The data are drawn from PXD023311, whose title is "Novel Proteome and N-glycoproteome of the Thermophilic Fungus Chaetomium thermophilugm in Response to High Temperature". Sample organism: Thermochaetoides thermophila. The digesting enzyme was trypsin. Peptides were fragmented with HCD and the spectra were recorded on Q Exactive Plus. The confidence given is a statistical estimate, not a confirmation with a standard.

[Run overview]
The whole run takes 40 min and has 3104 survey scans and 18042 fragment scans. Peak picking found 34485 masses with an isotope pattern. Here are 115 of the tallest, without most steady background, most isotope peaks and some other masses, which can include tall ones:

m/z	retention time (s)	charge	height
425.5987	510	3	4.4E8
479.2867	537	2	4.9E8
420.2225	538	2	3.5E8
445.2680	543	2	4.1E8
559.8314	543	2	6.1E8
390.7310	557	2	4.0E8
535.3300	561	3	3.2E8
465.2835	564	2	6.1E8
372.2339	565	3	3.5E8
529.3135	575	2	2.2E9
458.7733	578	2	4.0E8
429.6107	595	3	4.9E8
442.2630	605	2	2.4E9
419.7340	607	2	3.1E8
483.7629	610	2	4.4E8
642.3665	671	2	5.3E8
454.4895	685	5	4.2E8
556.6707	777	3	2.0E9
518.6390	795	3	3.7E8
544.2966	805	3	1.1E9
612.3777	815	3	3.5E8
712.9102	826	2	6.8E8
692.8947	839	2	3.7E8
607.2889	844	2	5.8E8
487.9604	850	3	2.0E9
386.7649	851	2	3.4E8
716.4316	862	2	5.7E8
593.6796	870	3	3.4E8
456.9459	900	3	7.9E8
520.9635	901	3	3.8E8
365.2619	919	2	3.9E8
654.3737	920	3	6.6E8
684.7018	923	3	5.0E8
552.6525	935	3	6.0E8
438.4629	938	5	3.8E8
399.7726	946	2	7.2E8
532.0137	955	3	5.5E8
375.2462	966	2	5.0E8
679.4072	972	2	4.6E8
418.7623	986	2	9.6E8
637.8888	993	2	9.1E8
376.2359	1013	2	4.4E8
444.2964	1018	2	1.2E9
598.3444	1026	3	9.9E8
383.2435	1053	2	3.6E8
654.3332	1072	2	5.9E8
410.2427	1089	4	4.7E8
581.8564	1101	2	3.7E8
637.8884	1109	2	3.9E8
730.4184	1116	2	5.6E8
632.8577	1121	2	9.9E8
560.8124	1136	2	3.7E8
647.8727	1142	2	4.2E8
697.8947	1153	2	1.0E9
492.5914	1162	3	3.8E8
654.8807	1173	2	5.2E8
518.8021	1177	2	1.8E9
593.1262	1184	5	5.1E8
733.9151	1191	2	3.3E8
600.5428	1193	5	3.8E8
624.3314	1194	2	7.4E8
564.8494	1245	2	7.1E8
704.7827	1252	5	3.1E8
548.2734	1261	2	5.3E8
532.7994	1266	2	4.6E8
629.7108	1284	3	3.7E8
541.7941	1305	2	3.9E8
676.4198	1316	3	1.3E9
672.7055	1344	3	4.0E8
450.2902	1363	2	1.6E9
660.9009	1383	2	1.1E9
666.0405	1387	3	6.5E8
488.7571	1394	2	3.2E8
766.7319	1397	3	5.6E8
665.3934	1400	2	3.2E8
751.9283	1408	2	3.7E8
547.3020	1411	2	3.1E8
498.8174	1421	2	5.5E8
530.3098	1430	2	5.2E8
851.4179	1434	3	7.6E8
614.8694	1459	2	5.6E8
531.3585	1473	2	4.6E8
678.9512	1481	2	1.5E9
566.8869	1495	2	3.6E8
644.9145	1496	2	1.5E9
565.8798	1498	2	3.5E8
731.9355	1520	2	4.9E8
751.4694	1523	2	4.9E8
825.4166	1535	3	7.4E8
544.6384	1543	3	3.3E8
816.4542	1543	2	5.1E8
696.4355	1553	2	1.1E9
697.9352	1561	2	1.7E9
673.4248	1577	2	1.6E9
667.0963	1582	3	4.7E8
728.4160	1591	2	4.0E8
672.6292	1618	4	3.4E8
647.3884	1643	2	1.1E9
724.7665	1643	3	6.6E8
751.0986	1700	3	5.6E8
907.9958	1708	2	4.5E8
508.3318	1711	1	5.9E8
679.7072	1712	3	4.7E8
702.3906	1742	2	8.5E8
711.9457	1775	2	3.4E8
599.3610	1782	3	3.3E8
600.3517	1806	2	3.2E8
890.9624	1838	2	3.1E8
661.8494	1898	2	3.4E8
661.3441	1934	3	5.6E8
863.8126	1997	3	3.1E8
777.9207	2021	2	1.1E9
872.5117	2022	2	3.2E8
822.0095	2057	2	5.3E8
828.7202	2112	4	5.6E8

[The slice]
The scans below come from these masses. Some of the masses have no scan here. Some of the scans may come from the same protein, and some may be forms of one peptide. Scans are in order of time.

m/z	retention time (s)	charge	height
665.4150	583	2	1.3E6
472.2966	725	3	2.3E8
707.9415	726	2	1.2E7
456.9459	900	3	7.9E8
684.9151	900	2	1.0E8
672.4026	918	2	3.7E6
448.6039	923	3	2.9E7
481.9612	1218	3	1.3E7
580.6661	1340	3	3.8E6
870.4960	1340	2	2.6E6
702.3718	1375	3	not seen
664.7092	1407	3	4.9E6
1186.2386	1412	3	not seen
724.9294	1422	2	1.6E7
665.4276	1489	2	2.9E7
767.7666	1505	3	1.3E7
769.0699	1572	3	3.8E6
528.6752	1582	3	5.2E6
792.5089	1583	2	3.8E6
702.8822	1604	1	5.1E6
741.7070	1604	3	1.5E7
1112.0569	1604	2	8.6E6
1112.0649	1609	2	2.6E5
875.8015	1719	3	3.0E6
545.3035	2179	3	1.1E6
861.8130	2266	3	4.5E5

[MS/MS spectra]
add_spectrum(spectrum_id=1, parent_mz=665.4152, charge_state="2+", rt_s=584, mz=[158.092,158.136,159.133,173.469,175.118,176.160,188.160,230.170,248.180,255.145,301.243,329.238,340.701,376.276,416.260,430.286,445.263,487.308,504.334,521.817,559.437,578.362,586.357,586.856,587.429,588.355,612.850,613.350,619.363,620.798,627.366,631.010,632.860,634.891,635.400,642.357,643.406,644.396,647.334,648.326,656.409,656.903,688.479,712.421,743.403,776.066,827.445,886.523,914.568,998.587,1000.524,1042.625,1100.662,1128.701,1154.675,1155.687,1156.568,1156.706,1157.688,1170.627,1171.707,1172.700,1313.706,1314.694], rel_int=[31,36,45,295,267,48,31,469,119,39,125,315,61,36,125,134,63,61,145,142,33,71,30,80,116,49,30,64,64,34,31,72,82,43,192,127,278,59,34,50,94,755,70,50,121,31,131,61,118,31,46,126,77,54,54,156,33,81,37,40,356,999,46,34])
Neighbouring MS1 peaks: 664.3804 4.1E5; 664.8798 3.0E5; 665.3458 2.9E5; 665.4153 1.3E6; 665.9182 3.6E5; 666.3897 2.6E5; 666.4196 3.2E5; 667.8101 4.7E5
Match: (tmt)-K(tmt)TPEQLR (outside chance)
From: AB hydrolase-1 domain-containing protein (CTHT_0018080, G0S2Q4, Chaetomium thermophilum), if the peptide is right
Peaks accounted for: 158.092 (y1-17) | 175.118 (y1) | 230.170 (intact tag) | 416.260 (y3) | 521.817 (b5(2+)) | 559.437 (a1) | 578.362 (b6(2+)) | 587.429 (b1) | 642.357 (y5) | 656.409 (parent-18(2+)) | 656.903 (parent-17(2+)) | 688.479 (b2) | 743.403 (y6) | 914.568 (b4) | 1042.625 (b5)

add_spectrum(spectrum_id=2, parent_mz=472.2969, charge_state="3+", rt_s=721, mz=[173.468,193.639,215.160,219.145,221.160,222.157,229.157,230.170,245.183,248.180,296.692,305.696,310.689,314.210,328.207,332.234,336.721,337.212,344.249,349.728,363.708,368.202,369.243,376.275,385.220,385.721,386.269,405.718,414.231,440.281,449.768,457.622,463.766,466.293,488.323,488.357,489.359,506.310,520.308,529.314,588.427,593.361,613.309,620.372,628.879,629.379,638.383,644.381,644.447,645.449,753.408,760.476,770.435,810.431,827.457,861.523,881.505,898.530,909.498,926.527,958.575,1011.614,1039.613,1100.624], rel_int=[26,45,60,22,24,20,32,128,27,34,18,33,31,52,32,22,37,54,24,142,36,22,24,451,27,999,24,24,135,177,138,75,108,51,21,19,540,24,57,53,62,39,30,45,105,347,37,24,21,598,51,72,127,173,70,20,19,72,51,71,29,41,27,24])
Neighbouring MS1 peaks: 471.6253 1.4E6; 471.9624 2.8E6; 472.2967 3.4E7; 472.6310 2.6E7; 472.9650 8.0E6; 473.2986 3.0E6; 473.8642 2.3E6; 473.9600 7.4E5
Match: (tmt)-RAPTDGVIK(tmt) (secure)
From: Aminopeptidase-like protein (CTHT_0065300, G0SG74, Chaetomium thermophilum)
Peaks accounted for: 193.639 (b1(2+)) | 229.157 (b2(2+)) | 230.170 (intact tag) | 245.183 (y2(2+)) | 328.207 (b4(2+)) | 376.275 (y1) | 385.721 (b5(2+)) | 386.269 (b1) | 405.718 (b6-17(2+)) | 414.231 (b6(2+)) | 440.281 (b2-17) | 463.766 (b7(2+)) | 466.293 (parent-18(3+)) | 489.359 (y2) | 506.310 (y8-18(2+)) | 520.308 (b8(2+)) | 588.427 (y3) | 638.383 (b4-17) | 645.449 (y4) | 753.408 (b5-17) | 760.476 (y5) | 770.435 (b5) | 810.431 (b6-17) | 827.457 (b6) | 861.523 (y6) | 898.530 (a7) | 909.498 (b7-17) | 926.527 (b7) | 958.575 (y7) | 1011.614 (a8) | 1039.613 (b8)

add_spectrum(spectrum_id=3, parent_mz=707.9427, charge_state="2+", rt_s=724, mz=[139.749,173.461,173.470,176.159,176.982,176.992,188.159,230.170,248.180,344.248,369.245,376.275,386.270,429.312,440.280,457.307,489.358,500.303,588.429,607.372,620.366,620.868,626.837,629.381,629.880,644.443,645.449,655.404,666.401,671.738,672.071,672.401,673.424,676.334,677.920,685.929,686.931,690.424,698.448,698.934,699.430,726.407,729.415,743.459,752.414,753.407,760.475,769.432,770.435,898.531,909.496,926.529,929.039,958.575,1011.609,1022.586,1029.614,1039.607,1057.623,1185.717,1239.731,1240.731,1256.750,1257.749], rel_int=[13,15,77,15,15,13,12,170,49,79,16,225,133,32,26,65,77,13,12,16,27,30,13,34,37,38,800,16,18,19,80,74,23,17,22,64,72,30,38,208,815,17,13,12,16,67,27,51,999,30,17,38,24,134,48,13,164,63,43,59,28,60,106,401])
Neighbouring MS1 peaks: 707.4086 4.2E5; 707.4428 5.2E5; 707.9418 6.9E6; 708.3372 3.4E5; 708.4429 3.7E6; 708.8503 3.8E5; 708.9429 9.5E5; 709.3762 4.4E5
The same neutral mass as scan 2, in a different charge state and at about the same time. Shared peaks include scan 2's b7, b8, y1, y2, y3, y4, y5 and y7.
Match: (tmt)-RAPTDGVIK(tmt) (secure)
From: Aminopeptidase-like protein (CTHT_0065300, G0SG74, Chaetomium thermophilum)
Peaks accounted for: 230.170 (intact tag) | 376.275 (y1) | 386.270 (b1) | 429.312 (a2) | 440.280 (b2-17) | 457.307 (b2) | 489.358 (y2) | 588.429 (y3) | 645.449 (y4) | 655.404 (b4) | 698.934 (parent-18(2+)) | 699.430 (parent-17(2+)) | 753.407 (b5-17) | 760.475 (y5) | 770.435 (b5) | 898.531 (a7) | 909.496 (b7-17) | 926.529 (b7) | 958.575 (y7) | 1011.609 (y8-18) | 1022.586 (b8-17) | 1029.614 (y8) | 1039.607 (b8)

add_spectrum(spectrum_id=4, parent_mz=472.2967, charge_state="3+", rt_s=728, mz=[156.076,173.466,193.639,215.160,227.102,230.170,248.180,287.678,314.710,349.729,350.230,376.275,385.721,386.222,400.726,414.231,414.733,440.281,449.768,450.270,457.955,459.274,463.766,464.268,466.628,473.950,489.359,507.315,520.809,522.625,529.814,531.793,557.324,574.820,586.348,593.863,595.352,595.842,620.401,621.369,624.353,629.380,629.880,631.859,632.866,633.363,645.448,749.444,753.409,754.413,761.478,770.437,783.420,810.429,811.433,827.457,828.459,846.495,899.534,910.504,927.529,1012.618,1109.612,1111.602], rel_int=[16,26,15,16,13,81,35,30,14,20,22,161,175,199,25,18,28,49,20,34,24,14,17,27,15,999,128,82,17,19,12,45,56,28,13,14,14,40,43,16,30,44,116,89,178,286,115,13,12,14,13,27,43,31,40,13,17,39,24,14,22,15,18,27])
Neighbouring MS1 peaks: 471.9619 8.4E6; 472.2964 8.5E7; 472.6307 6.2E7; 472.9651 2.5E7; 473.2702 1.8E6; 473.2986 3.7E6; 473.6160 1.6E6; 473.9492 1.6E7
The same precursor as scan 2 and at about the same time. Recurring here: that scan's b5, b5(2+), b6, b6(2+), b7(2+), y1, y2 and y4.
Match: (tmt)-RAPTDGVIK(tmt) (secure)
From: Aminopeptidase-like protein (CTHT_0065300, G0SG74, Chaetomium thermophilum)
Peaks accounted for: 193.639 (b1(2+)) | 230.170 (intact tag) | 376.275 (y1) | 385.721 (b5(2+)) | 414.231 (b6(2+)) | 440.281 (b2-17) | 463.766 (b7(2+)) | 489.359 (y2) | 645.448 (y4) | 753.409 (b5-17) | 770.437 (b5) | 810.429 (b6-17) | 827.457 (b6)

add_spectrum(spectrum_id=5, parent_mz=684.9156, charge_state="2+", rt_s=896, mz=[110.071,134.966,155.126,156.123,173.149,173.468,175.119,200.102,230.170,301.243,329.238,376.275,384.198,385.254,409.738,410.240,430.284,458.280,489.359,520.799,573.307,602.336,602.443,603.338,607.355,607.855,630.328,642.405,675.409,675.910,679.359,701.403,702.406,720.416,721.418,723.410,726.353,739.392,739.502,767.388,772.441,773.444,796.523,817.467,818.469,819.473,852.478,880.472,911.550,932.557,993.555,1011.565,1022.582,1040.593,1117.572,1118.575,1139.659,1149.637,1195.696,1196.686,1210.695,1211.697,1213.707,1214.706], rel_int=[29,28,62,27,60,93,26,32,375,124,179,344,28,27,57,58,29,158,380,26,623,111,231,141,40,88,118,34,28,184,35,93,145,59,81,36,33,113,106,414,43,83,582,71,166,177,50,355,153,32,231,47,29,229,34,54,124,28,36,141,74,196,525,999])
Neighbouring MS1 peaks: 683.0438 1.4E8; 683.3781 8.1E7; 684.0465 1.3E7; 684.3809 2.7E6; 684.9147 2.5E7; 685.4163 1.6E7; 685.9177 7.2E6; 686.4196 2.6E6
Match: (tmt)-VEDGHILK(tmt) (secure)
From: Cyanovirin-N domain-containing protein (CTHT_0021100, G0S3H9, Chaetomium thermophilum)
Peaks accounted for: 110.071 (H immonium) | 230.170 (intact tag) | 301.243 (a1) | 329.238 (b1) | 376.275 (y1) | 384.198 (b5(2+)) | 430.284 (a2) | 458.280 (b2) | 489.359 (y2) | 520.799 (y7(2+)) | 573.307 (b3) | 602.336 (a4) | 602.443 (y3) | 630.328 (b4) | 675.910 (parent-18(2+)) | 739.392 (a5) | 739.502 (y4) | 767.388 (b5) | 796.523 (y5) | 852.478 (a6) | 880.472 (b6) | 911.550 (y6) | 993.555 (b7) | 1022.582 (y7-18) | 1040.593 (y7)

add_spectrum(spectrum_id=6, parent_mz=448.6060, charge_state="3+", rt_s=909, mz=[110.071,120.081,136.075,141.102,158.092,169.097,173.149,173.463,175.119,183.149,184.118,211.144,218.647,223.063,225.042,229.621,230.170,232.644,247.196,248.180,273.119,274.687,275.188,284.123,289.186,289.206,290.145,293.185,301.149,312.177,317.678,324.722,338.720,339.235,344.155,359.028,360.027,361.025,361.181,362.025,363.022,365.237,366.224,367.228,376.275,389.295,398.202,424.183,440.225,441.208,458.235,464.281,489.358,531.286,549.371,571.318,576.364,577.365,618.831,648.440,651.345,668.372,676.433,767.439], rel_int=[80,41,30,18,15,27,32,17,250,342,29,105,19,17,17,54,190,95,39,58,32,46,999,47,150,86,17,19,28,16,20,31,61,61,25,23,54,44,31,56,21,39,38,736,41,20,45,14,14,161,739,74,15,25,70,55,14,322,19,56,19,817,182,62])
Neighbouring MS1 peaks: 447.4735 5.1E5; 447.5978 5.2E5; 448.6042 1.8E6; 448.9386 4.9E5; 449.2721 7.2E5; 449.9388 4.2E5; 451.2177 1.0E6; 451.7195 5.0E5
Match: (tmt)-HPLVPIPADR (secure)
From: Uncharacterized protein (CTHT_0019290, G0S315, Chaetomium thermophilum)
Peaks accounted for: 110.071 (H immonium) | 141.102 (internal PA-28) | 158.092 (y1-17) | 169.097 (internal PA) | 175.119 (y1) | 183.149 (internal PL-28) | 184.118 (b1(2+)) | 211.144 (internal PL) | 229.621 (y4(2+)) | 230.170 (intact tag) | 232.644 (b2(2+)) | 273.119 (y2-17) | 284.123 (internal PAD) | 289.186 (b3(2+)) | 290.145 (y2) | 338.720 (b4(2+)) | 339.235 (a1) | 344.155 (y3-17) | 361.181 (y3) | 367.228 (b1) | 440.225 (y4-18) | 441.208 (y4-17) | 458.235 (y4) | 464.281 (b2) | 549.371 (a3) | 571.318 (y5) | 577.365 (b3) | 648.440 (a4) | 651.345 (y6-17) | 668.372 (y6) | 676.433 (b4) | 767.439 (y7)

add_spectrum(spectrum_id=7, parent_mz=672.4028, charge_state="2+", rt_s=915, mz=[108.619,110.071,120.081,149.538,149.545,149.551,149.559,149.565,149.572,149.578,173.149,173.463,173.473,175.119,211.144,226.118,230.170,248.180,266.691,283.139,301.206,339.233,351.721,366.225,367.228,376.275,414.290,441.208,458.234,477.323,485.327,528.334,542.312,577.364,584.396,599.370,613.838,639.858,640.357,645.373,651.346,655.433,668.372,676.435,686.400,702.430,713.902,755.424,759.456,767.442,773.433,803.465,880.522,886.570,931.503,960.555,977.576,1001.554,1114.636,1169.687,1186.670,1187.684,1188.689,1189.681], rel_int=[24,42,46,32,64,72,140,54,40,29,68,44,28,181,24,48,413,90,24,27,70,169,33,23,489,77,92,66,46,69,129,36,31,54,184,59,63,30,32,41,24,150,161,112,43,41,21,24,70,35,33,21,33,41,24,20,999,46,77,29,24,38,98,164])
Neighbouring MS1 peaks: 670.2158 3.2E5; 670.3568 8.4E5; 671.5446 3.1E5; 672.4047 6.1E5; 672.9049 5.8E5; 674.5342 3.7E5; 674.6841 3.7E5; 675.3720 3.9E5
The same neutral mass as scan 6, at another charge and at about the same time. The peaks in common include scan 6's b1, b3, b4, y1, y4, y6 and y7.
Match: (tmt)-HPLVPIPADR (secure)
From: Uncharacterized protein (CTHT_0019290, G0S315, Chaetomium thermophilum)
Peaks accounted for: 110.071 (H immonium) | 175.119 (y1) | 211.144 (internal PL) | 230.170 (intact tag) | 339.233 (a1) | 367.228 (b1) | 441.208 (y4-17) | 458.234 (y4) | 577.364 (b3) | 651.346 (y6-17) | 668.372 (y6) | 676.435 (b4) | 767.442 (y7) | 880.522 (y8) | 886.570 (b6) | 960.555 (y9-17) | 977.576 (y9) | 1169.687 (b9)

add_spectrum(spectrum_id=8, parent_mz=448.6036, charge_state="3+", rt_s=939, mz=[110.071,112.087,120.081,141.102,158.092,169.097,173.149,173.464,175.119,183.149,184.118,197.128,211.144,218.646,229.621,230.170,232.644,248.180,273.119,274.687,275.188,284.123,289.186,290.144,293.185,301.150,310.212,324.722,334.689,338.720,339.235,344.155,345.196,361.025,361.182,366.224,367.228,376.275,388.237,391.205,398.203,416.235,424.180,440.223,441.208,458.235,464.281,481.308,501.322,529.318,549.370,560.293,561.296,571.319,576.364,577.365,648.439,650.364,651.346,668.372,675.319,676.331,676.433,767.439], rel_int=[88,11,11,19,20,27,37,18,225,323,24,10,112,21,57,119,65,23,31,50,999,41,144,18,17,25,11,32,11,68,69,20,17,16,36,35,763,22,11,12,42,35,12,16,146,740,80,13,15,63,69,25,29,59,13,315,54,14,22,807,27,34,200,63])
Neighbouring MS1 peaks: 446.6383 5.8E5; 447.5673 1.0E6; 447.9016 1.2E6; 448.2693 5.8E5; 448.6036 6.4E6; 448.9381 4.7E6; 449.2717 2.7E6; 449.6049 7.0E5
The same neutral mass as scan 7, at another charge and at about the same time. The peaks in common include that scan's b1, b3, b4, y1, y4, y6 and y7.
Match: (tmt)-HPLVPIPADR (secure)
From: Uncharacterized protein (CTHT_0019290, G0S315, Chaetomium thermophilum)
Peaks accounted for: 110.071 (H immonium) | 112.087 (R-17 immonium) | 141.102 (internal PA-28) | 158.092 (y1-17) | 169.097 (internal PA) | 175.119 (y1) | 183.149 (internal PL-28) | 184.118 (b1(2+)) | 197.128 (internal VP) | 211.144 (internal PL) | 229.621 (y4(2+)) | 230.170 (intact tag) | 232.644 (b2(2+)) | 273.119 (y2-17) | 284.123 (internal PAD) | 289.186 (b3(2+)) | 290.144 (y2) | 310.212 (internal PLV) | 334.689 (y6(2+)) | 338.720 (b4(2+)) | 339.235 (a1) | 344.155 (y3-17) | 361.182 (y3) | 367.228 (b1) | 440.223 (y4-18) | 441.208 (y4-17) | 458.235 (y4) | 464.281 (b2) | 549.370 (a3) | 571.319 (y5) | 577.365 (b3) | 648.439 (a4) | 650.364 (y6-18) | 651.346 (y6-17) | 668.372 (y6) | 676.433 (b4) | 767.439 (y7)

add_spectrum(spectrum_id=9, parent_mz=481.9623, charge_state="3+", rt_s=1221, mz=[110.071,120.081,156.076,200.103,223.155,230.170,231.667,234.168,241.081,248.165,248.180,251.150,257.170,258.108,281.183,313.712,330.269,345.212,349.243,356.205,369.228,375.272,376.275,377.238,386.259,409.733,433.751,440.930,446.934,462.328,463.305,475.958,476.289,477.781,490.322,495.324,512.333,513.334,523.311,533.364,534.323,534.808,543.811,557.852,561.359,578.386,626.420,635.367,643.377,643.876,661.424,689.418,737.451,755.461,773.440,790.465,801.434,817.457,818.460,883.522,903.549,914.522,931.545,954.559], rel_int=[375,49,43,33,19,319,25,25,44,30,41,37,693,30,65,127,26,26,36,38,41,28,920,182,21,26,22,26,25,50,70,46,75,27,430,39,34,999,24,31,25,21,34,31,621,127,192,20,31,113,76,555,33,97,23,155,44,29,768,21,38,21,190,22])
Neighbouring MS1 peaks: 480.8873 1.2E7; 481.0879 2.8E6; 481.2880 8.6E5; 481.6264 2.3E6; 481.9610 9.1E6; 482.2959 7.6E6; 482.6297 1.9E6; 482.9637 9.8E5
Match: (tmt)-FIAQELHK(tmt) (secure)
From: AB hydrolase-1 domain-containing protein (CTHT_0018080, G0S2Q4, Chaetomium thermophilum)
Peaks accounted for: 110.071 (H immonium) | 120.081 (F immonium) | 200.103 (internal AQ) | 223.155 (internal LH-28) | 230.170 (intact tag) | 251.150 (internal LH) | 257.170 (y2(2+)) | 258.108 (internal QE) | 313.712 (y3(2+)) | 349.243 (a1) | 369.228 (y4-18(2+)) | 376.275 (y1) | 377.238 (b1) | 433.751 (y5-17(2+)) | 462.328 (a2) | 475.958 (parent-18(3+)) | 476.289 (parent-17(3+)) | 477.781 (y6(2+)) | 490.322 (b2) | 495.324 (y2-18) | 513.334 (y2) | 533.364 (a3) | 534.323 (y7(2+)) | 534.808 (b7(2+)) | 561.359 (b3) | 626.420 (y3) | 661.424 (a4) | 689.418 (b4) | 737.451 (y4-18) | 755.461 (y4) | 790.465 (a5) | 801.434 (b5-17) | 818.460 (b5) | 883.522 (y5) | 903.549 (a6) | 914.522 (b6-17) | 931.545 (b6) | 954.559 (y6)

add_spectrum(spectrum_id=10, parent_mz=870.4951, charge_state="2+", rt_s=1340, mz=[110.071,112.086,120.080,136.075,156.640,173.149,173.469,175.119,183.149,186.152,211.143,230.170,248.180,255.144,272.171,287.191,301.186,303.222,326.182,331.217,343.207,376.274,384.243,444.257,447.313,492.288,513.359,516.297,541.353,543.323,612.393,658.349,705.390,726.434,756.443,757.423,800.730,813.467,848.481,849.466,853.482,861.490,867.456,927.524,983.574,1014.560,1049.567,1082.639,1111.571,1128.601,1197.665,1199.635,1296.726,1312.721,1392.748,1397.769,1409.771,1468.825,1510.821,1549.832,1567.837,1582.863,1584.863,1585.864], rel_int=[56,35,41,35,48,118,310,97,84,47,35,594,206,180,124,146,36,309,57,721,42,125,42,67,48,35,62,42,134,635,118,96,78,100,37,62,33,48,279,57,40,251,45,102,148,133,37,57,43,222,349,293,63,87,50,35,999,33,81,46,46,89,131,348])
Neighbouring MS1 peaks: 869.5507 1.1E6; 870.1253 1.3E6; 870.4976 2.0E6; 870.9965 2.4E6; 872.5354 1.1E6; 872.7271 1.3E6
Match: (tmt)-TPLANSGLVDVTAPR (secure)
From: alpha-1,2-Mannosidase (CTHT_0068950, G0SH72, Chaetomium thermophilum)
Peaks accounted for: 112.086 (R-17 immonium) | 175.119 (y1) | 183.149 (internal PL-28) | 211.143 (internal PL) | 230.170 (intact tag) | 255.144 (y2-17) | 272.171 (y2) | 303.222 (a1) | 326.182 (y3-17) | 331.217 (b1) | 343.207 (y3) | 444.257 (y4) | 513.359 (a3) | 541.353 (b3) | 543.323 (y5) | 612.393 (b4) | 658.349 (y6) | 705.390 (y14(2+)) | 726.434 (b5) | 757.423 (y7) | 813.467 (b6) | 853.482 (y8-17) | 861.490 (parent-18(2+)) | 927.524 (y9) | 983.574 (b8) | 1014.560 (y10) | 1082.639 (b9) | 1111.571 (y11-17) | 1128.601 (y11) | 1197.665 (b10) | 1199.635 (y12) | 1296.726 (b11) | 1312.721 (y13) | 1392.748 (y14-17) | 1397.769 (b12) | 1409.771 (y14) | 1468.825 (b13)

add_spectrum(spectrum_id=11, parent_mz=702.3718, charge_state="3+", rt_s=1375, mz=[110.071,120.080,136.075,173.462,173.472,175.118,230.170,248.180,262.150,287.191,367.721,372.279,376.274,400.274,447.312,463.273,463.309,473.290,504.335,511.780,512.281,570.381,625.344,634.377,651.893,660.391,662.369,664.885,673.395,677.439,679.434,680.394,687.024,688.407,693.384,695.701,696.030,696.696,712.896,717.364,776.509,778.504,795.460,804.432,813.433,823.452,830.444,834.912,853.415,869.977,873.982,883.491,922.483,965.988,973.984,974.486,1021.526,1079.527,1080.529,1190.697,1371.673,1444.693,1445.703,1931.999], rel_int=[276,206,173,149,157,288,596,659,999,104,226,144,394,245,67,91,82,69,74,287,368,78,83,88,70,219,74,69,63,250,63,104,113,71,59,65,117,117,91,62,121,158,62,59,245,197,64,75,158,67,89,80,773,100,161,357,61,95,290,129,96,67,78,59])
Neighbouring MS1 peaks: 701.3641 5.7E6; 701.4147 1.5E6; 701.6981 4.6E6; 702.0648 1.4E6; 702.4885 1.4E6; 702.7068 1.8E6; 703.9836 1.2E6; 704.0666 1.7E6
Match: (tmt)-GLPYYFNTADK(tmt)N(deam)SR (secure)
From: Peptidyl-prolyl cis-trans isomerase (CTHT_0021760, G0S3M2, Chaetomium thermophilum)
Peaks accounted for: 120.080 (F immonium) | 136.075 (Y immonium) | 175.118 (y1) | 230.170 (intact tag) | 262.150 (y2) | 287.191 (b1) | 367.721 (y4(2+)) | 372.279 (a2) | 400.274 (b2) | 660.391 (b4) | 696.696 (parent-17(3+)) | 795.460 (a5) | 823.452 (b5) | 853.415 (y12(2+)) | 922.483 (b12(2+)) | 1371.673 (b10)

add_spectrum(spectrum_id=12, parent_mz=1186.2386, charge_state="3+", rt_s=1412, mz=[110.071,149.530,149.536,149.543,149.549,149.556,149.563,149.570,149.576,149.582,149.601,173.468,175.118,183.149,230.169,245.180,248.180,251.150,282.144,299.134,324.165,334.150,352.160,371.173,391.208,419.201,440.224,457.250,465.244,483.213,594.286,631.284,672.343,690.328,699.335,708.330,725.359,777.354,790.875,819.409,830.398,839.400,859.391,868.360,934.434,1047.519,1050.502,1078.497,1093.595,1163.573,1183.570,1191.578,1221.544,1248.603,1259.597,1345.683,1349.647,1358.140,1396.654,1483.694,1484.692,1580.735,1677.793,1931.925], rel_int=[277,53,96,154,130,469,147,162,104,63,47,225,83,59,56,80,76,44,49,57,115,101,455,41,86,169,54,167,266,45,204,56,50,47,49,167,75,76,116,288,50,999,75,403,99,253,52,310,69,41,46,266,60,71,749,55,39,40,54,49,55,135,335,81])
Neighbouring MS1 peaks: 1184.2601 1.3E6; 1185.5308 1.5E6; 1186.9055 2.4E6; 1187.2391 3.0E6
Match: (ac)-ATHLENC(cam)PIIGTTNTTLPPSHPDIDFSQPGQR (secure)
From: Uncharacterized protein (CTHT_0019290, G0S315, Chaetomium thermophilum)
Peaks accounted for: 110.071 (H immonium) | 175.118 (y1) | 251.150 (internal HL) | 282.144 (internal PPS) | 324.165 (a3) | 334.150 (b3-18) | 352.160 (b3) | 371.173 (internal C(cam)PI) | 419.201 (internal PPSH) | 440.224 (y4-17) | 457.250 (y4) | 465.244 (b4) | 483.213 (b8(2+)) | 594.286 (b5) | 631.284 (internal PPSHPD) | 672.343 (y6) | 708.330 (b6) | 790.875 (y14(2+)) | 819.409 (y7) | 830.398 (y15-18(2+)) | 839.400 (y15(2+)) | 868.360 (b7) | 934.434 (y8) | 1047.519 (y9) | 1050.502 (a9) | 1078.497 (b9) | 1183.570 (y22(2+)) | 1191.578 (b10) | 1248.603 (b11) | 1259.597 (y11) | 1349.647 (b12) | 1396.654 (y12) | 1483.694 (y13) | 1484.692 (y13 isotope) | 1580.735 (y14) | 1677.793 (y15)

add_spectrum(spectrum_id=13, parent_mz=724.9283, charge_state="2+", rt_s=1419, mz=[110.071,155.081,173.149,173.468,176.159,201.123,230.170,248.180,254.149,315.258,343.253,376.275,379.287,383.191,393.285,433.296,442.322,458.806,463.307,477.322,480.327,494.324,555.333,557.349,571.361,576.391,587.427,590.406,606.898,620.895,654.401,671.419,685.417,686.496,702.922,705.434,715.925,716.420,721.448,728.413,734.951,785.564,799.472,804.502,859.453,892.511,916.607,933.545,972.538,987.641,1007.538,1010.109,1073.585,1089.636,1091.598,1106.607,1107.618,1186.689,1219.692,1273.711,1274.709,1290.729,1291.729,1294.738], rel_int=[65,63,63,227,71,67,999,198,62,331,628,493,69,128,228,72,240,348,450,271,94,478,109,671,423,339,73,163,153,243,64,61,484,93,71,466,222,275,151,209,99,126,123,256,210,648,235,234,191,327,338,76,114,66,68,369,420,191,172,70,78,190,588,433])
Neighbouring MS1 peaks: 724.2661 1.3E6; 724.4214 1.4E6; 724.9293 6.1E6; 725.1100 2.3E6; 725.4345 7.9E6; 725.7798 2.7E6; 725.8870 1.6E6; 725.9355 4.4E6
Match: (tmt)-LVDGNMLTK(tmt) (secure)
From: tRNA nucleotidyltransferase-like protein (CTHT_0033980, G0S630, Chaetomium thermophilum)
Peaks accounted for: 230.170 (intact tag) | 315.258 (a1) | 343.253 (b1) | 376.275 (y1) | 442.322 (b2) | 477.322 (y2) | 557.349 (b3) | 590.406 (y3) | 715.925 (parent-18(2+)) | 716.420 (parent-17(2+)) | 721.448 (y4) | 728.413 (b5) | 859.453 (b6) | 892.511 (y6) | 972.538 (b7) | 1007.538 (y7) | 1073.585 (b8) | 1106.607 (y8) | 1107.618 (y8 isotope)
Another precursor seems to contribute: (tmt)-K(tmt)VVMAPGVEVEISK(tmt) [z=3] - 463.307 (y2) | 576.391 (y3) | 686.496 (b2) | 705.434 (y4) | 785.564 (b3) | 804.502 (y5) | 916.607 (b4) | 933.545 (y6) | 987.641 (b5) | 1089.636 (y8) | 1186.689 (y9)

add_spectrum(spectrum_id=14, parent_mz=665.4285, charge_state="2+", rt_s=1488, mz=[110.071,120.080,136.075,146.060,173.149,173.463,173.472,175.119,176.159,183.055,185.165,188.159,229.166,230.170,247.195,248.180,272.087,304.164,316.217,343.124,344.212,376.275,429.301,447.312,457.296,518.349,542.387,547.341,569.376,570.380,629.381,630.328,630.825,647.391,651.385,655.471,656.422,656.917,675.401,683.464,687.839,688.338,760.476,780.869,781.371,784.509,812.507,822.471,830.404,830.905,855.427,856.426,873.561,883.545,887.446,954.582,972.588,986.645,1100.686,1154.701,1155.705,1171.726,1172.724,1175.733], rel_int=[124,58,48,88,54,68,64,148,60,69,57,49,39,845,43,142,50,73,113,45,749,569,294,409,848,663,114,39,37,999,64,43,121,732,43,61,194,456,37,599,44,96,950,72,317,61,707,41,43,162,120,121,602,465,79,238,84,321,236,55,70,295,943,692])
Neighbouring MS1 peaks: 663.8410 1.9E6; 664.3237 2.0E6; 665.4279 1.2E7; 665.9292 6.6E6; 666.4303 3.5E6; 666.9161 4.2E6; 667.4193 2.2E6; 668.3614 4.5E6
Match: (tmt)-NLLLEAAK(tmt) (secure)
From: tRNA nucleotidyltransferase-like protein (CTHT_0033980, G0S630, Chaetomium thermophilum)
Peaks accounted for: 230.170 (intact tag) | 316.217 (a1) | 344.212 (b1) | 376.275 (y1) | 429.301 (a2) | 447.312 (y2) | 457.296 (b2) | 518.349 (y3) | 542.387 (a3) | 570.380 (b3) | 629.381 (y4-18) | 647.391 (y4) | 655.471 (a4) | 656.422 (parent-18(2+)) | 656.917 (parent-17(2+)) | 683.464 (b4) | 760.476 (y5) | 784.509 (a5) | 812.507 (b5) | 873.561 (y6) | 883.545 (b6) | 954.582 (b7) | 986.645 (y7)

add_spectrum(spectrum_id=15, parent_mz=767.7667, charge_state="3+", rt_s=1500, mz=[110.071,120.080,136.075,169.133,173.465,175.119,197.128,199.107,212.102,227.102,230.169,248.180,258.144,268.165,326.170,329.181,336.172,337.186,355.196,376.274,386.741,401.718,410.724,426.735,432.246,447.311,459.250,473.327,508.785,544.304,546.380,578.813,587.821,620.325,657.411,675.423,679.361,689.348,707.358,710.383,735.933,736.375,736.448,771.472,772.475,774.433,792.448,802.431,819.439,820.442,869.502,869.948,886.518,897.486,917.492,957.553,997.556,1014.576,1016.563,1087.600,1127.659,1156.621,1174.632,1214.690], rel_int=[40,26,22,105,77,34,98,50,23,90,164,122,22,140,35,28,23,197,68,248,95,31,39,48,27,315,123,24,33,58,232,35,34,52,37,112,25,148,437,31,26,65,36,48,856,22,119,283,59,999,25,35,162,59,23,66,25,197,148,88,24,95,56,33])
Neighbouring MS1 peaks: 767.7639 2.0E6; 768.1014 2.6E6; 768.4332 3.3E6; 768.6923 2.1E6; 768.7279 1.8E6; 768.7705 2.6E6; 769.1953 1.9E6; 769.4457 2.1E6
Match: (tmt)-MASTSIPVASLGANPEVAK(tmt) (secure)
From: Uncharacterized protein (CTHT_0000280, G0RXT1, Chaetomium thermophilum)
Peaks accounted for: 169.133 (internal PV-28) | 197.128 (internal PV) | 199.107 (internal PE-28) | 212.102 (internal NP) | 227.102 (internal PE) | 230.169 (intact tag) | 258.144 (internal VAS) | 268.165 (internal PVA) | 326.170 (internal PEV) | 329.181 (internal ASLG) | 355.196 (internal PVAS) | 376.274 (y1) | 386.741 (y5(2+)) | 432.246 (b2) | 447.311 (y2) | 546.380 (y3) | 620.325 (b4) | 657.411 (y4-18) | 675.423 (y4) | 679.361 (a5) | 689.348 (b5-18) | 707.358 (b5) | 772.475 (y5) | 792.448 (a6) | 802.431 (b6-18) | 820.442 (b6) | 886.518 (y6) | 917.492 (b7) | 957.553 (y7) | 997.556 (y8-17) | 1014.576 (y8) | 1016.563 (b8) | 1087.600 (b9) | 1127.659 (y9) | 1156.621 (b10-18) | 1174.632 (b10) | 1214.690 (y10)

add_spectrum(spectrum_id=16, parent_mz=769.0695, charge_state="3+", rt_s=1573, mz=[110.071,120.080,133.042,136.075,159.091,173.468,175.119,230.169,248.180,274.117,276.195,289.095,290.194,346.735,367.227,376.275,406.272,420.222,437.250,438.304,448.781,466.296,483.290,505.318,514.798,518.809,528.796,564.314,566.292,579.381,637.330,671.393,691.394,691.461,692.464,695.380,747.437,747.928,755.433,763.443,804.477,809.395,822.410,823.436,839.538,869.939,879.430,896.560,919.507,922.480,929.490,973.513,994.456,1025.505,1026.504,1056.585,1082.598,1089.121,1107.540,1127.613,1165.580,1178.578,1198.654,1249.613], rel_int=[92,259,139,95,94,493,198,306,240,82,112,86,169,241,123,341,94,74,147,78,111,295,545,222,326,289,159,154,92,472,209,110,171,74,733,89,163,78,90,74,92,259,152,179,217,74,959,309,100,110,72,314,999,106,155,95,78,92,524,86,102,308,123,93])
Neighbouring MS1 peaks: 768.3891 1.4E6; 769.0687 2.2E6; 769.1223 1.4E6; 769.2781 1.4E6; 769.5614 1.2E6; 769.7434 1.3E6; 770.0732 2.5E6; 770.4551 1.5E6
Match: (tmt)-HVLLFGC(cam)AALDGGQAEYVR (secure)
From: Dehydrogenase-like protein (CTHT_0027390, G0S745, Chaetomium thermophilum)
Peaks accounted for: 110.071 (H immonium) | 120.080 (F immonium) | 133.042 (C(cam) immonium) | 136.075 (Y immonium) | 175.119 (y1) | 230.169 (intact tag) | 289.095 (internal GC(cam)A) | 290.194 (b3(2+)) | 346.735 (b4(2+)) | 367.227 (b1) | 420.222 (y3-17) | 437.250 (y3) | 438.304 (a2) | 448.781 (b6(2+)) | 466.296 (b2) | 528.796 (b7(2+)) | 564.314 (b8(2+)) | 566.292 (y4) | 579.381 (b3) | 637.330 (y5) | 692.464 (b4) | 822.410 (y7) | 839.538 (b5) | 879.430 (y8) | 896.560 (b6) | 994.456 (y9) | 1056.585 (b7) | 1107.540 (y10) | 1127.613 (b8) | 1178.578 (y11) | 1198.654 (b9) | 1249.613 (y12)
Another precursor seems to contribute: (tmt)-GIQQSTEPGSAVDLWEK(tmt) [z=3] - 376.275 (y1) | 505.318 (y2) | 691.394 (y3) | 804.477 (y4) | 919.507 (y5) | 973.513 (b7)

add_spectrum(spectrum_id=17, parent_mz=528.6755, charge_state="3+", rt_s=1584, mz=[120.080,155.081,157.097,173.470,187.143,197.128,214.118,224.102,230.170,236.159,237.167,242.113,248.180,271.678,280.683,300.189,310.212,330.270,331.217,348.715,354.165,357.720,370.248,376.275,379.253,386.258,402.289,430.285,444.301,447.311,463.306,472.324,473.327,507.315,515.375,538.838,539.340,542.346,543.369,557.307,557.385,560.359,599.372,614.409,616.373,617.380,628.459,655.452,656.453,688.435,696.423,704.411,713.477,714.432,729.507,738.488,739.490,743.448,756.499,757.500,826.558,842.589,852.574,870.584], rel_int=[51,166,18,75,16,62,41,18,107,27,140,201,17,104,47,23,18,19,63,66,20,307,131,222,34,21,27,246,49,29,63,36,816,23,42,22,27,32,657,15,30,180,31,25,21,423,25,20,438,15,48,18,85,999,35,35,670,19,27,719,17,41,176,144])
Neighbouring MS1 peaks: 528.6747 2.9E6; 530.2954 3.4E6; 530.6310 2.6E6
Match: (tmt)-TVIITLPGSPK(tmt) (secure)
From: MoaB/Mog domain-containing protein (CTHT_0034580, G0S6E0, Chaetomium thermophilum)
Peaks accounted for: 155.081 (internal PG) | 224.102 (internal PGS-18) | 230.170 (intact tag) | 237.167 (y2(2+)) | 242.113 (internal PGS) | 271.678 (y3-18(2+)) | 280.683 (y3(2+)) | 300.189 (y4-18(2+)) | 331.217 (b1) | 348.715 (y5-18(2+)) | 357.720 (y5(2+)) | 376.275 (y1) | 402.289 (a2) | 430.285 (b2) | 473.327 (y2) | 515.375 (a3) | 542.346 (y3-18) | 543.369 (b3) | 560.359 (y3) | 599.372 (y4-18) | 617.380 (y4) | 628.459 (a4) | 656.453 (b4) | 696.423 (y5-18) | 714.432 (y5) | 729.507 (a5) | 739.490 (b5-18) | 757.500 (b5) | 842.589 (a6) | 852.574 (b6-18) | 870.584 (b6)

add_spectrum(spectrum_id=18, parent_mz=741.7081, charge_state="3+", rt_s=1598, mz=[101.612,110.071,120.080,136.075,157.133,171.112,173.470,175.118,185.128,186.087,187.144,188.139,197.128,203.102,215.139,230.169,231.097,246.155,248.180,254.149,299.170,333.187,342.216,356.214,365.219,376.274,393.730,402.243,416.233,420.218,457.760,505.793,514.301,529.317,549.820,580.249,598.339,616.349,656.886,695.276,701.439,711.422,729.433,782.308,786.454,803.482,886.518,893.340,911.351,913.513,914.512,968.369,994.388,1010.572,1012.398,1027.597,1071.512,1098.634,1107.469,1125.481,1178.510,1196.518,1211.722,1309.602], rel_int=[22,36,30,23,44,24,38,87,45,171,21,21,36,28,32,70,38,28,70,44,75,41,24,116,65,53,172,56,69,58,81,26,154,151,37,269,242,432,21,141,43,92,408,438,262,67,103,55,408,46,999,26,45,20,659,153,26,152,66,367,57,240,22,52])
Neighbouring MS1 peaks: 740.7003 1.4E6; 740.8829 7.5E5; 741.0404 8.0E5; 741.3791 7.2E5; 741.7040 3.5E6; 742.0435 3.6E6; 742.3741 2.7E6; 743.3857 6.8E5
Match: (tmt)-GEISLGQLALTESDC(cam)SSAR (secure)
From: Peptidyl-prolyl cis-trans isomerase (CTHT_0021760, G0S3M2, Chaetomium thermophilum)
Peaks accounted for: 157.133 (internal LA-28) | 171.112 (internal LG) | 175.118 (y1) | 185.128 (internal LA) | 186.087 (internal GQ) | 187.144 (internal LT-28) | 197.128 (internal LT-18) | 203.102 (internal TE-28) | 215.139 (internal LT) | 230.169 (intact tag) | 231.097 (internal TE) | 246.155 (y2) | 299.170 (internal LGQ) | 333.187 (y3) | 416.233 (b2) | 420.218 (y4) | 529.317 (b3) | 580.249 (y5) | 598.339 (b4-18) | 616.349 (b4) | 695.276 (y6) | 701.439 (a5) | 711.422 (b5-18) | 729.433 (b5) | 782.308 (y7) | 786.454 (b6) | 886.518 (a7) | 893.340 (y8-18) | 911.351 (y8) | 914.512 (b7) | 994.388 (y9-18) | 1010.572 (b8-17) | 1012.398 (y9) | 1027.597 (b8) | 1098.634 (b9) | 1107.469 (y10-18) | 1125.481 (y10) | 1178.510 (y11-18) | 1196.518 (y11) | 1211.722 (b10) | 1309.602 (y12)

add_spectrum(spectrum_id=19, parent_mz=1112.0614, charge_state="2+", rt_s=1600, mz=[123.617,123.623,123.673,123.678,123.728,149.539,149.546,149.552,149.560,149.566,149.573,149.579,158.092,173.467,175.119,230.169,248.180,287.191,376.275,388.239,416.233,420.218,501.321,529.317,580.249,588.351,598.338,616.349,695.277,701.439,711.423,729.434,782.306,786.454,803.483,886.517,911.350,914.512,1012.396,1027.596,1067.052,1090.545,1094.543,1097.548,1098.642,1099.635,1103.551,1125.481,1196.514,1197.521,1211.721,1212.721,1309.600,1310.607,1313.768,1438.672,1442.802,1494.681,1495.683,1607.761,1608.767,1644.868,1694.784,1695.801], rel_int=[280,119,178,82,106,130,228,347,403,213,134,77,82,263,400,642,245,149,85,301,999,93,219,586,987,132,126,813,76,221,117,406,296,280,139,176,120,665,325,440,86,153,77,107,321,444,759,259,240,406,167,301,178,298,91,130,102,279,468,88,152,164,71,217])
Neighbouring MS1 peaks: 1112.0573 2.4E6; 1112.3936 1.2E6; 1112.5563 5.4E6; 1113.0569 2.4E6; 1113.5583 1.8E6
Same neutral mass as scan 18, in a different charge state and at about the same time. The peaks in common include scan 18's y5, y6, y7, y8, y9, y10, y11 and y12.
Match: (tmt)-GEISLGQLALTESDC(cam)SSAR (secure)
From: Peptidyl-prolyl cis-trans isomerase (CTHT_0021760, G0S3M2, Chaetomium thermophilum)
Peaks accounted for: 158.092 (y1-17) | 175.119 (y1) | 230.169 (intact tag) | 287.191 (b1) | 388.239 (a2) | 416.233 (b2) | 420.218 (y4) | 501.321 (a3) | 529.317 (b3) | 580.249 (y5) | 588.351 (a4) | 598.338 (b4-18) | 616.349 (b4) | 695.277 (y6) | 701.439 (a5) | 711.423 (b5-18) | 729.434 (b5) | 782.306 (y7) | 786.454 (b6) | 886.517 (a7) | 911.350 (y8) | 914.512 (b7) | 1012.396 (y9) | 1027.596 (b8) | 1098.642 (b9) | 1103.551 (parent-17(2+)) | 1125.481 (y10) | 1196.514 (y11) | 1211.721 (b10) | 1309.600 (y12) | 1494.681 (y14) | 1495.683 (y14 isotope) | 1607.761 (y15) | 1608.767 (y15 isotope) | 1694.784 (y16)

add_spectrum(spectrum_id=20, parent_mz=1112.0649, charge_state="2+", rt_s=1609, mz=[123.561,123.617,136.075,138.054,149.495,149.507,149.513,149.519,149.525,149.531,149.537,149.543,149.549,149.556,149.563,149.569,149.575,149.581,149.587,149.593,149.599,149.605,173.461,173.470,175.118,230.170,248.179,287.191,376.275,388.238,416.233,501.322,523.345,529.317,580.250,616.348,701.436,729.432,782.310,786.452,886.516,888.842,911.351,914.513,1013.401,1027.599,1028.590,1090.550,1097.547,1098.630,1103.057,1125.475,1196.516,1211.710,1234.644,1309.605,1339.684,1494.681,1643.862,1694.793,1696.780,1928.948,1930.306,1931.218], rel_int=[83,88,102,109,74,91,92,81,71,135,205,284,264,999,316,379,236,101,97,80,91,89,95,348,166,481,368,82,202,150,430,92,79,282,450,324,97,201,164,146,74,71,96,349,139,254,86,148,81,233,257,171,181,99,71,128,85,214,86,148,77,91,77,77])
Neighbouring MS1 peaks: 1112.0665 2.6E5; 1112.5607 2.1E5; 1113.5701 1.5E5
The same precursor as scan 19 and at about the same time. Shared peaks include that scan's y5, y7, y8, y10, y11, y12, y14 and y16.
Match: (tmt)-GEISLGQLALTESDC(cam)SSAR (probable)
From: Peptidyl-prolyl cis-trans isomerase (CTHT_0021760, G0S3M2, Chaetomium thermophilum)
Peaks accounted for: 175.118 (y1) | 230.170 (intact tag) | 287.191 (b1) | 388.238 (a2) | 416.233 (b2) | 501.322 (a3) | 529.317 (b3) | 580.250 (y5) | 616.348 (b4) | 701.436 (a5) | 729.432 (b5) | 782.310 (y7) | 786.452 (b6) | 886.516 (a7) | 911.351 (y8) | 914.513 (b7) | 1027.599 (b8) | 1098.630 (b9) | 1103.057 (parent-18(2+)) | 1125.475 (y10) | 1196.516 (y11) | 1211.710 (b10) | 1309.605 (y12) | 1494.681 (y14) | 1643.862 (b14) | 1694.793 (y16)

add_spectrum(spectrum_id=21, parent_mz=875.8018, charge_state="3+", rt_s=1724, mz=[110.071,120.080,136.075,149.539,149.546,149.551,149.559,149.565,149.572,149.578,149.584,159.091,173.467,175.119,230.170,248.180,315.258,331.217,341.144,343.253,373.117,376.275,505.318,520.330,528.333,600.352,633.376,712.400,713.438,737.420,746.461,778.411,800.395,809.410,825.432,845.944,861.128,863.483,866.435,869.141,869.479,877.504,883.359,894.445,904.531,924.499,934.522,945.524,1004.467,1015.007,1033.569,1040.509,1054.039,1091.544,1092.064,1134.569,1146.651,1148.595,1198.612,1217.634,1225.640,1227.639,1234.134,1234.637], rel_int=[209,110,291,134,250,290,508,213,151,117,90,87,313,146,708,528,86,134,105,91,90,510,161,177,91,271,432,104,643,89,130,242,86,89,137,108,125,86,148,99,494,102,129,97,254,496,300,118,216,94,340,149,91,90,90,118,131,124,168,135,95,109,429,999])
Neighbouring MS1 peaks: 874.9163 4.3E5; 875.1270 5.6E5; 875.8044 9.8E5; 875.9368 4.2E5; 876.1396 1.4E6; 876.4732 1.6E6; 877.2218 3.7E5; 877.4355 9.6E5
Match: unidentified

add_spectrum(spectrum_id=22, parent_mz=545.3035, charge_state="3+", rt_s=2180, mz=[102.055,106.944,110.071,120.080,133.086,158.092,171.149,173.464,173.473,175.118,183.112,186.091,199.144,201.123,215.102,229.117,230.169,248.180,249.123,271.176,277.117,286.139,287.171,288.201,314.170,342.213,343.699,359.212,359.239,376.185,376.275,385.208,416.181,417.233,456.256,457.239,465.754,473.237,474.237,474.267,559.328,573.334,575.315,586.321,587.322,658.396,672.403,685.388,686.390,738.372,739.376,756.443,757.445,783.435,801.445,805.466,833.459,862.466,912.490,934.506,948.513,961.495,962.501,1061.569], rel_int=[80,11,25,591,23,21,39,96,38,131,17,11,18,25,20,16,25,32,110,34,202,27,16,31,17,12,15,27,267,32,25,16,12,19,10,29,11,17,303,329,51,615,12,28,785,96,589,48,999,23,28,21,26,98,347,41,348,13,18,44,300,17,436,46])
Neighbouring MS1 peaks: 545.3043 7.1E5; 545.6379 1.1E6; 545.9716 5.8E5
Match: (tmt)-EDLVFEVVDALR (secure)
From: Tyrosine-protein phosphatase-like protein (CTHT_0016240, G0S275, Chaetomium thermophilum)
Peaks accounted for: 102.055 (E immonium) | 120.080 (F immonium) | 158.092 (y1-17) | 171.149 (internal VV-28) | 175.118 (y1) | 199.144 (internal VV) | 201.123 (internal DL-28) | 215.102 (internal VD) | 229.117 (internal DL) | 230.169 (intact tag) | 249.123 (internal FE-28) | 271.176 (y2-17) | 277.117 (internal FE) | 286.139 (internal VDA) | 287.171 (y5(2+)) | 288.201 (y2) | 314.170 (internal VVD) | 342.213 (y3-17) | 359.212 (b1) | 359.239 (y3) | 376.185 (internal VFE) | 385.208 (internal VVDA) | 456.256 (y4-18) | 457.239 (y4-17) | 465.754 (y8-18(2+)) | 474.237 (b2) | 474.267 (y4) | 559.328 (a3) | 573.334 (y5) | 587.322 (b3) | 658.396 (a4) | 672.403 (y6) | 686.390 (b4) | 783.435 (y7-18) | 801.445 (y7) | 805.466 (a5) | 833.459 (b5) | 934.506 (a6) | 948.513 (y8) | 962.501 (b6) | 1061.569 (b7)

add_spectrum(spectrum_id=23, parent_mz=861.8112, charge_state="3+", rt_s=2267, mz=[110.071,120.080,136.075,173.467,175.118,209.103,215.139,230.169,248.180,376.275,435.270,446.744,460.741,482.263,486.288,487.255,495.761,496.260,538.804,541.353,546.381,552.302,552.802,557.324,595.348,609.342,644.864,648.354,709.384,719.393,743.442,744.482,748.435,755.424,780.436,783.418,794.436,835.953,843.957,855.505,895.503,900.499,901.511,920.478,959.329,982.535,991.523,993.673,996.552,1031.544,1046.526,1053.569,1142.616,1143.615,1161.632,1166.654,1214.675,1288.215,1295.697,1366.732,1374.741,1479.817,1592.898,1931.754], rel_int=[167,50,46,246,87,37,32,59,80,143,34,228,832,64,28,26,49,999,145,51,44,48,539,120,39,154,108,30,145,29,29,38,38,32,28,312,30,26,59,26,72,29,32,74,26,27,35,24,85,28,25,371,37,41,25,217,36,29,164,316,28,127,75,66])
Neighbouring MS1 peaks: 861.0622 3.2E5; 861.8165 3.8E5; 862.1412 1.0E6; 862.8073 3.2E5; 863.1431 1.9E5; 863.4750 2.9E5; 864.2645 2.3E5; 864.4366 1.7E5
Match: (tmt)-QQAPEHALIAELGTFALEFIR (secure)
From: alpha-1,2-Mannosidase (CTHT_0068950, G0SH72, Chaetomium thermophilum)
Peaks accounted for: 110.071 (H immonium) | 120.080 (F immonium) | 175.118 (y1) | 209.103 (internal HA) | 230.169 (intact tag) | 435.270 (y3) | 460.741 (b6(2+)) | 486.288 (b2) | 487.255 (b7-18(2+)) | 496.260 (b7(2+)) | 552.802 (b8(2+)) | 557.324 (b3) | 609.342 (b9(2+)) | 644.864 (b10(2+)) | 648.354 (y11(2+)) | 709.384 (b11(2+)) | 748.435 (y6) | 755.424 (a5) | 783.418 (b5) | 794.436 (b13(2+)) | 835.953 (b14-18(2+)) | 895.503 (y7) | 920.478 (b6) | 991.523 (b7) | 996.552 (y8) | 1053.569 (y9) | 1166.654 (y10) | 1295.697 (y11) | 1366.732 (y12) | 1479.817 (y13) | 1592.898 (y14)

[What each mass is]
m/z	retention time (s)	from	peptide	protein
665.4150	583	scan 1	(tmt)-K(tmt)TPEQLR (only a guess)	AB hydrolase-1 domain-containing protein (G0S2Q4), if the peptide is right
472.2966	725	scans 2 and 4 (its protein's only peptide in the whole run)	(tmt)-RAPTDGVIK(tmt)	Aminopeptidase-like protein (G0SG74) (rests on one peptide)
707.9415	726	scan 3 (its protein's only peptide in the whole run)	(tmt)-RAPTDGVIK(tmt)	Aminopeptidase-like protein (G0SG74) (rests on one peptide)
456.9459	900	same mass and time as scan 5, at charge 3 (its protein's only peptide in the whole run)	(tmt)-VEDGHILK(tmt)	Cyanovirin-N domain-containing protein (G0S3H9) (rests on one peptide)
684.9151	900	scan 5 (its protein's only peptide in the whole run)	(tmt)-VEDGHILK(tmt)	Cyanovirin-N domain-containing protein (G0S3H9) (rests on one peptide)
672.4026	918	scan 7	(tmt)-HPLVPIPADR	Uncharacterized protein (G0S315)
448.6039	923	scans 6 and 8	(tmt)-HPLVPIPADR	Uncharacterized protein (G0S315)
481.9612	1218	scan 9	(tmt)-FIAQELHK(tmt)	AB hydrolase-1 domain-containing protein (G0S2Q4)
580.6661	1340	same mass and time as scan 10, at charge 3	(tmt)-TPLANSGLVDVTAPR	alpha-1,2-Mannosidase (G0SH72)
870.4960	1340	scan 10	(tmt)-TPLANSGLVDVTAPR	alpha-1,2-Mannosidase (G0SH72)
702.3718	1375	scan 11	(tmt)-GLPYYFNTADK(tmt)N(deam)SR	Peptidyl-prolyl cis-trans isomerase (G0S3M2)
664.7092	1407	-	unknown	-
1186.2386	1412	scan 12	(ac)-ATHLENC(cam)PIIGTTNTTLPPSHPDIDFSQPGQR	Uncharacterized protein (G0S315)
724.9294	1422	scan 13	(tmt)-LVDGNMLTK(tmt)	tRNA nucleotidyltransferase-like protein (G0S630)
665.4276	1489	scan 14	(tmt)-NLLLEAAK(tmt)	tRNA nucleotidyltransferase-like protein (G0S630)
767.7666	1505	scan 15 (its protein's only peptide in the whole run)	(tmt)-MASTSIPVASLGANPEVAK(tmt)	Uncharacterized protein (G0RXT1) (rests on one peptide)
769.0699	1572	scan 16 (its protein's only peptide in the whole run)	(tmt)-HVLLFGC(cam)AALDGGQAEYVR	Dehydrogenase-like protein (G0S745) (rests on one peptide)
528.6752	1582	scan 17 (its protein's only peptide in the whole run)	(tmt)-TVIITLPGSPK(tmt)	MoaB/Mog domain-containing protein (G0S6E0) (rests on one peptide)
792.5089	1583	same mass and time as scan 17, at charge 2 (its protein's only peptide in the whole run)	(tmt)-TVIITLPGSPK(tmt)	MoaB/Mog domain-containing protein (G0S6E0) (rests on one peptide)
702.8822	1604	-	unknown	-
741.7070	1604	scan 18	(tmt)-GEISLGQLALTESDC(cam)SSAR	Peptidyl-prolyl cis-trans isomerase (G0S3M2)
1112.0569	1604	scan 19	(tmt)-GEISLGQLALTESDC(cam)SSAR	Peptidyl-prolyl cis-trans isomerase (G0S3M2)
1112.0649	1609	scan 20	(tmt)-GEISLGQLALTESDC(cam)SSAR	Peptidyl-prolyl cis-trans isomerase (G0S3M2)
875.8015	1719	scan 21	unknown	-
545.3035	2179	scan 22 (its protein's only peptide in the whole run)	(tmt)-EDLVFEVVDALR	Tyrosine-protein phosphatase-like protein (G0S275) (rests on one peptide)
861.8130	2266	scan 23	(tmt)-QQAPEHALIAELGTFALEFIR	alpha-1,2-Mannosidase (G0SH72)

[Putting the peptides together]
- Scans 6, 7, 8 and 12: 2 peptides of Uncharacterized protein (CTHT_0019290, G0S315, Chaetomium thermophilum). These scans cover residues 2-33 and 51-60 of its 166 residues.
- Scans 10 and 23: 2 peptides of alpha-1,2-Mannosidase (CTHT_0068950, G0SH72, Chaetomium thermophilum). These scans cover residues 174-194 and 476-490 of its 548 residues.
- Scans 11, 18, 19 and 20: 2 peptides of Peptidyl-prolyl cis-trans isomerase (CTHT_0021760, G0S3M2, Chaetomium thermophilum). These scans cover residues 23-36 and 122-140 of its 186 residues.
- Scans 13 and 14: 2 peptides of tRNA nucleotidyltransferase-like protein (CTHT_0033980, G0S630, Chaetomium thermophilum). These scans cover residues 32-39 and 497-505 of its 552 residues.